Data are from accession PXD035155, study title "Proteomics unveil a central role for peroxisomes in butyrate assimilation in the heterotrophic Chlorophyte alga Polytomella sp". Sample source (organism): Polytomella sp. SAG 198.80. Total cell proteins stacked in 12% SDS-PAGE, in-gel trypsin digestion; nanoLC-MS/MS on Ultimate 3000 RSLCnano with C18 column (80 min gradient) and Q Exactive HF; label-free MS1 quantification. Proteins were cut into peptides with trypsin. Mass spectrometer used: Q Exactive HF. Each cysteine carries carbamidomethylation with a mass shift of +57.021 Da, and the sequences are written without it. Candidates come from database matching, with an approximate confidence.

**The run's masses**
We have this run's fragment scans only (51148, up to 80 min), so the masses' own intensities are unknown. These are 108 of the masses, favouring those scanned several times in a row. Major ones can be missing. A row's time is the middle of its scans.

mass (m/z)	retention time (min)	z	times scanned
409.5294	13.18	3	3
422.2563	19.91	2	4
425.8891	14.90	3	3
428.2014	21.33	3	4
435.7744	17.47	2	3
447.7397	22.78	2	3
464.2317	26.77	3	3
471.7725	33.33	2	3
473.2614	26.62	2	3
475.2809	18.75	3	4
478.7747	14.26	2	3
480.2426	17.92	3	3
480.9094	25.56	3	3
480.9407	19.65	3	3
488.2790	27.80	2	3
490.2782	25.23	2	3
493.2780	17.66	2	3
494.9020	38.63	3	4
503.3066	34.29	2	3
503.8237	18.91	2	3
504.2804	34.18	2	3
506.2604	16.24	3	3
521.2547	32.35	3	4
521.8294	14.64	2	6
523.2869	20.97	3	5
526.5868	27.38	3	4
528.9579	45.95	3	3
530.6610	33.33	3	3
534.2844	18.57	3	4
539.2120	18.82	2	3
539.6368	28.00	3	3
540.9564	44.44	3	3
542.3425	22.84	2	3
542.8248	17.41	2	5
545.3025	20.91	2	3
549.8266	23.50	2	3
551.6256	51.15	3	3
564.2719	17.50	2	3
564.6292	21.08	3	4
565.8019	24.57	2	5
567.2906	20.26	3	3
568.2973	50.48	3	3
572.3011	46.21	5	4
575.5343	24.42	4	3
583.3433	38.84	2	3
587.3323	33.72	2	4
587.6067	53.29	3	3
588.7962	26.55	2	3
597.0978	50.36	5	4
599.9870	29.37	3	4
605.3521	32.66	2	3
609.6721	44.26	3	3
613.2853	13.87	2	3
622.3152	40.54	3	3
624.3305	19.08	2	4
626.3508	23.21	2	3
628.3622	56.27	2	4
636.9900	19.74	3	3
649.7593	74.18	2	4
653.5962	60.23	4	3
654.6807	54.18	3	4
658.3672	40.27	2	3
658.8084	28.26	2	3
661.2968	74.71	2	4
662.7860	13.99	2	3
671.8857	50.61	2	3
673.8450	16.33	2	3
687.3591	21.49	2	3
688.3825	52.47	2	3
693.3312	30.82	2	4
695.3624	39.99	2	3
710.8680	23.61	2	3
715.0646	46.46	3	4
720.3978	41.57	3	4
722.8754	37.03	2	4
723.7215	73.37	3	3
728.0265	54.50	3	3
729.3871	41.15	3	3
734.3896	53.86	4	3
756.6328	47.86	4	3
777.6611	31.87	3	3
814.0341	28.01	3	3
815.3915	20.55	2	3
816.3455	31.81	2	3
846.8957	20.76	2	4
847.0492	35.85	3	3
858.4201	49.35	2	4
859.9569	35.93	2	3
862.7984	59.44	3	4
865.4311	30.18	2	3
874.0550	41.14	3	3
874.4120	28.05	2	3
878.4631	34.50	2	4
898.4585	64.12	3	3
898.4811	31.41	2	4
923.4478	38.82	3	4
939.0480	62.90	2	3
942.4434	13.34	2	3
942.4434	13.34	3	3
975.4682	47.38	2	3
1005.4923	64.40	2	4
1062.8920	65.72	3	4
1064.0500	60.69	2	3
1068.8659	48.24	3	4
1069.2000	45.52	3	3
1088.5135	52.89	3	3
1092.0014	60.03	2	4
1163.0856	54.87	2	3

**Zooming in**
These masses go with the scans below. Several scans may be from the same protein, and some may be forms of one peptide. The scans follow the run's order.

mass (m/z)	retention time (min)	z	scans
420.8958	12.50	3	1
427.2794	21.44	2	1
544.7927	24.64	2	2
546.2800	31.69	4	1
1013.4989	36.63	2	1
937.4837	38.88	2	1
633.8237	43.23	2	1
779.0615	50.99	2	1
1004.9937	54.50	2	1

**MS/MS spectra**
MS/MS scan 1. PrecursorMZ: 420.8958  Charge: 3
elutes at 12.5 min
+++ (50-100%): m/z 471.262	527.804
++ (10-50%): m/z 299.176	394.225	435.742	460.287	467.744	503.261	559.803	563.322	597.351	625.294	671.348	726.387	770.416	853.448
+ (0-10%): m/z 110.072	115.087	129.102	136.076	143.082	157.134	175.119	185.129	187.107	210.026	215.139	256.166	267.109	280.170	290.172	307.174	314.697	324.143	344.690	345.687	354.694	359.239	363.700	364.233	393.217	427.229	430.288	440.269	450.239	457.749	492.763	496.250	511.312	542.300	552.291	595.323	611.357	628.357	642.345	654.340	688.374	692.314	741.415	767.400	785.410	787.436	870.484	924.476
Matches:
* AALAM(ox)VEEVRR, probability 99%
Peak annotations: 471.262 y8-CH4SO^2 | 527.804 y9-CH4SO^2 | 503.261 y8^2 | 563.322 y10-CH4SO^2 | 435.742 y7-CH4SO^2 | 770.416 y6-NH3 | 671.348 y5-NH3 | 559.803 y9^2 | 467.744 y7^2 | 394.225 y6^2 | 175.119 y1 | 787.436 y6 | 688.374 y5 | 870.484 y7-CH4SO | 595.323 y10^2 | 115.087 a2 | 542.300 y4-NH3 | 143.082 b2 | 430.288 y3 | 280.170 y4^2 | 344.690 y5^2 | 256.166 b3

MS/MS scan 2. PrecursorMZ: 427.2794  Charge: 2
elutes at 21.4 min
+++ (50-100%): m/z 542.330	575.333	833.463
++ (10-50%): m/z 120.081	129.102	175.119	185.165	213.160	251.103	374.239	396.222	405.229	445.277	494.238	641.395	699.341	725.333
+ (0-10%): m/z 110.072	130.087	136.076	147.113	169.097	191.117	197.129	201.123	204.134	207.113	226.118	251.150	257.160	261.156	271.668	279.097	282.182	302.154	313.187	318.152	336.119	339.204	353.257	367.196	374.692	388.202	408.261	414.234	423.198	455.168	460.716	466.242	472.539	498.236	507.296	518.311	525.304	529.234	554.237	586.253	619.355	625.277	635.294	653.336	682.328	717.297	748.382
Matches:
* VLVPALNK, probability 99%
Peak annotations: 542.330 y5 | 641.395 y6 | 213.160 b2 | 185.165 a2 | 374.239 y3 | 445.277 y4 | 129.102 y1-H2O | 396.222 internal PALN | 261.156 y2 | 271.668 y5^2 | 282.182 internal PAL | 525.304 y5-NH3 | 147.113 y1 | 130.087 y1-NH3
Looks chimeric with: GSFAGDLHMYGK [z=3] - 204.134 y2 | 367.196 y3 | 498.236 y4 | 635.294 y5 | 748.382 y6

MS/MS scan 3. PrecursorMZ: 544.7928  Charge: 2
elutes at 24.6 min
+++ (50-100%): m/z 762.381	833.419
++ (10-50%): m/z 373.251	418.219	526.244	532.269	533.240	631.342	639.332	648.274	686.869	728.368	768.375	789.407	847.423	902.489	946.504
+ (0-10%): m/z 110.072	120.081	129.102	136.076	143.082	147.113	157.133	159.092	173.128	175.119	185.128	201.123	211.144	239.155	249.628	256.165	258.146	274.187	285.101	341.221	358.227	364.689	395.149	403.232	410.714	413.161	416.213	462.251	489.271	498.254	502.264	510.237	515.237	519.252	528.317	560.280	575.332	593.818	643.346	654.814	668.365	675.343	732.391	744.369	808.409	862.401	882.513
Relative to scan 1, the neutral mass is about 172.09 Da lighter. Shared peaks include scan 1's b2, b3 and y1.
Matches:
* AALAMVEEVR, probability 99%
Peak annotations: 833.419 y7 | 762.381 y6 | 631.342 y5 | 946.504 y8 | 532.269 y4 | 175.119 y1 | 256.165 b3 | 274.187 y2 | 744.369 y6-H2O | 403.232 y3 | 185.128 internal AL | 143.082 b2 | 157.133 internal AL-CO

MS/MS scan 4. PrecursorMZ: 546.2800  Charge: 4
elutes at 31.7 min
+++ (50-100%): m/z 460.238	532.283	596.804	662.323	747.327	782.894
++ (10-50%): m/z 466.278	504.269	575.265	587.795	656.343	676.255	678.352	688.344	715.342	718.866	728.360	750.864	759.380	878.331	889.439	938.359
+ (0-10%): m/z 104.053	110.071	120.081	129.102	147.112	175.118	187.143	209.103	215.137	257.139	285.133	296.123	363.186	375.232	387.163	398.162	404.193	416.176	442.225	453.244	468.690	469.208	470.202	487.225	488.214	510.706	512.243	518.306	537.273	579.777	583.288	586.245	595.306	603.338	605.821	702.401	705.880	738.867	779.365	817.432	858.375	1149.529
Matches:
* QFQTIAGLMEGTARPDYKR, probability 99%
Peak annotations: 662.323 y11^2 | 596.804 y10^2 | 532.283 y9^2 | 782.894 y14^2 | 466.278 y3 | 587.795 y10-H2O^2 | 718.866 y12^2 | 678.352 y5 | 487.225 b4-H2O | 175.118 y1 | 738.867 y13-NH3^2 | 187.143 internal TI-CO | 817.432 y6-NH3 | 104.053 imm M | 120.081 imm F | 453.244 y7^2 | 488.214 b4-NH3 | 387.163 b3-NH3 | 215.137 internal TI | 404.193 b3

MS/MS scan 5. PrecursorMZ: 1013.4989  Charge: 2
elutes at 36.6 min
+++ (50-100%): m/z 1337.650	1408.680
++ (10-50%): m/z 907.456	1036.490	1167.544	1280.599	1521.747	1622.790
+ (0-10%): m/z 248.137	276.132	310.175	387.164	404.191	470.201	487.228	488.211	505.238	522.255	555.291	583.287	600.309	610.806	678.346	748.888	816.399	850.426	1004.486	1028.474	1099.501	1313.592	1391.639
Compared with scan 4, this peptide measures about 156.11 Da lighter. Recurring here: that scan's b3. Moved by the same mass: scan 4's y3 to 310.175 (y2 here), y5 to 522.255 (y4 here).
Matches:
* QFQTIAGLMEGTARPDYK, probability 90%
Peak annotations: 1408.680 y13 | 1337.650 y12 | 1622.790 y15 | 1521.747 y14 | 1167.544 y10 | 1280.599 y11 | 907.456 y8 | 1036.490 y9 | 1004.486 precursor-H2O^2 | 1391.639 y13-NH3 | 488.211 b4-NH3 | 487.228 b4-H2O | 600.309 b5-H2O | 387.164 b3-NH3 | 404.191 b3 | 522.255 y4 | 850.426 y7 | 505.238 b4 | 310.175 y2 | 276.132 b2 | 678.346 y5 | 248.137 a2

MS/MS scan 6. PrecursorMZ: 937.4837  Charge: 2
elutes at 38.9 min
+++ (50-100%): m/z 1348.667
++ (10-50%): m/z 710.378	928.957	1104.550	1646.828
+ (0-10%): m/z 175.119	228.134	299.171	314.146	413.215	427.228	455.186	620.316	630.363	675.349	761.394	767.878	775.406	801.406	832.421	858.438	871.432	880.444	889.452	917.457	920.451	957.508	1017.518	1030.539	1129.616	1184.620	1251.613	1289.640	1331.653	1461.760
Matches:
* VQGQLPFSQQMNLVER, probability 99%
Peak annotations: 1348.667 y11 | 928.957 precursor-NH3^2 | 1646.828 y14 | 1104.550 y9 | 1461.760 y12 | 1251.613 y10 | 1331.653 y11-NH3 | 889.452 y7 | 871.432 y7-H2O | 1017.518 y8 | 761.394 y6 | 228.134 b2 | 413.215 b4 | 175.119 y1 | 314.146 internal QGQ | 630.363 y5 | 427.228 internal QGQL | 299.171 internal GQL

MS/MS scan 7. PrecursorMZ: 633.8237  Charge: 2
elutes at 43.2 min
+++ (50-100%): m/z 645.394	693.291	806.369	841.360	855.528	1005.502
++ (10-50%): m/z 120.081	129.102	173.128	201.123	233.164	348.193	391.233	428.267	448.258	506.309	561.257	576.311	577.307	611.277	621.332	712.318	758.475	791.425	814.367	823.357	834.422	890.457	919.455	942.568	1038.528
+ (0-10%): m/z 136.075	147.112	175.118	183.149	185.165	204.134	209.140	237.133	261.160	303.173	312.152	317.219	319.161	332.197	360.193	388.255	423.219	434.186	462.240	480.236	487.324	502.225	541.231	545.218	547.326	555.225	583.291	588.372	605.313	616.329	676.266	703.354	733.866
Matches:
* SLFILMQDN(deam)GK, probability 99%
Peak annotations: 806.369 y7 | 693.291 y6 | 919.455 y8 | 120.081 imm F | 129.102 y1-H2O | 348.193 b3 | 173.128 a2 | 201.123 b2 | 676.266 y6-NH3 | 319.161 y3 | 204.134 y2 | 487.324 internal LFIL | 147.112 y1 | 434.186 y4 | 545.218 y5-NH3

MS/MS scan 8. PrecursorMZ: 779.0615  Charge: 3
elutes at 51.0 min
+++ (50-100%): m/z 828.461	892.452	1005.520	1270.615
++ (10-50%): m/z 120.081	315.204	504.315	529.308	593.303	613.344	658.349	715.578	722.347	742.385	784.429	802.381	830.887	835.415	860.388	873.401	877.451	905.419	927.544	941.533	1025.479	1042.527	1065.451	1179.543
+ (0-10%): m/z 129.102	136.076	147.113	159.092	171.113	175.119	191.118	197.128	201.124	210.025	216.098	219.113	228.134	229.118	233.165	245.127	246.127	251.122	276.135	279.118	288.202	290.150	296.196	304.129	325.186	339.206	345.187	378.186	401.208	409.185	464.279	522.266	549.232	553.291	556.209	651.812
Matches:
* AFSQDPQVAVNTALGLEALSM(ox)R at M+1, probability 75%
* AFSQDPQVAVN(deam)TALGLEALSM(ox)R, probability 15%
The 1 Da shift has two readings: isotope or deamidation.
Peak annotations, taking the likeliest candidate: 1005.520 y9 | 892.452 y8 | 658.349 y6-CH4SO | 722.347 y6 | 941.533 y9-CH4SO | 120.081 imm F | 873.401 b8 | 529.308 y5-CH4SO | 593.303 y5 | 325.186 internal PQV | 175.119 y1 | 549.232 b5 | 522.266 y4 | 409.185 y3 | 345.187 y3-CH4SO | 191.118 a2 | 219.113 b2

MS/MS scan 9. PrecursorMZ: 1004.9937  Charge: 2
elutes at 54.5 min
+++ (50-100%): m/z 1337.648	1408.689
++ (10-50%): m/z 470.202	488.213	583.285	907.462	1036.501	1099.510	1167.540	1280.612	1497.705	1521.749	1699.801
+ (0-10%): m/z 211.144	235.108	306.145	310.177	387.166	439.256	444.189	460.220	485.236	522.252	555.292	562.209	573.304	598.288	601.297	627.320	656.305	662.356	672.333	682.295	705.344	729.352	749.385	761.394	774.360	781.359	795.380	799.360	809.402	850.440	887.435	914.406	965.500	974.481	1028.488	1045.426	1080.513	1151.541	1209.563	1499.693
Compared with scan 5, the neutral mass is about 17.01 Da lighter. The peaks in common include scan 5's y7, y8, y9, y10, y11, y12, y13 and y14.
Matches:
* (pyro)-QFQTIAGLMEGTARPDYK, probability 99%
Peak annotations: 1408.689 y13 | 1337.648 y12 | 1167.540 y10 | 470.202 b4-H2O | 1280.612 y11 | 1699.801 b16 | 1521.749 y14 | 907.462 y8 | 488.213 b4 | 1036.501 y9 | 583.285 b5-H2O | 387.166 b3 | 601.297 b5 | 729.352 b7 | 749.385 y6 | 672.333 b6 | 310.177 y2 | 761.394 y14^2 | 850.440 y7 | 573.304 a5 | 522.252 y4 | 460.220 a4

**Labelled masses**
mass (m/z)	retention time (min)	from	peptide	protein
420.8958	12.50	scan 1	AALAM(ox)VEEVRR	H(+)-exporting diphosphatase (A0A6U0VPJ2)
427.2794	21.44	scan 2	VLVPALNK	Uncharacterized protein (A0A7S0VAJ8)
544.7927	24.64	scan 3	AALAMVEEVR	H(+)-exporting diphosphatase (A0A6U0VPJ2)
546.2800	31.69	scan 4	QFQTIAGLMEGTARPDYKR	H(+)-exporting diphosphatase (A0A6U0VPJ2)
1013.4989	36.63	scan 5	QFQTIAGLMEGTARPDYK	H(+)-exporting diphosphatase (A0A6U0VPJ2)
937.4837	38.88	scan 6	VQGQLPFSQQMNLVER	Uncharacterized protein (A0A7S0VAJ8)
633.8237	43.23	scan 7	SLFILMQDN(deam)GK	Uncharacterized protein (A0A7S0VAJ8)
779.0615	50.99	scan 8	AFSQDPQVAVNTALGLEALSM(ox)R at M+1 (uncertain)	Uncharacterized protein (A0A7S0VAJ8)
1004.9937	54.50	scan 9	(pyro)-QFQTIAGLMEGTARPDYK	H(+)-exporting diphosphatase (A0A6U0VPJ2)

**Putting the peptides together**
- Scans 1, 3, 4, 5 and 9: 4 peptides of H(+)-exporting diphosphatase (PPAR00522_LOCUS9440, A0A6U0VPJ2, Polytomella parva). These scans cover residues 607-636 of its 779 residues.
- Scans 2, 6, 7 and 8: 4 peptides of Uncharacterized protein (PPAR00522_LOCUS17447, A0A7S0VAJ8, Polytomella parva). These scans cover residues 169-217 and 224-231 of its 254 residues.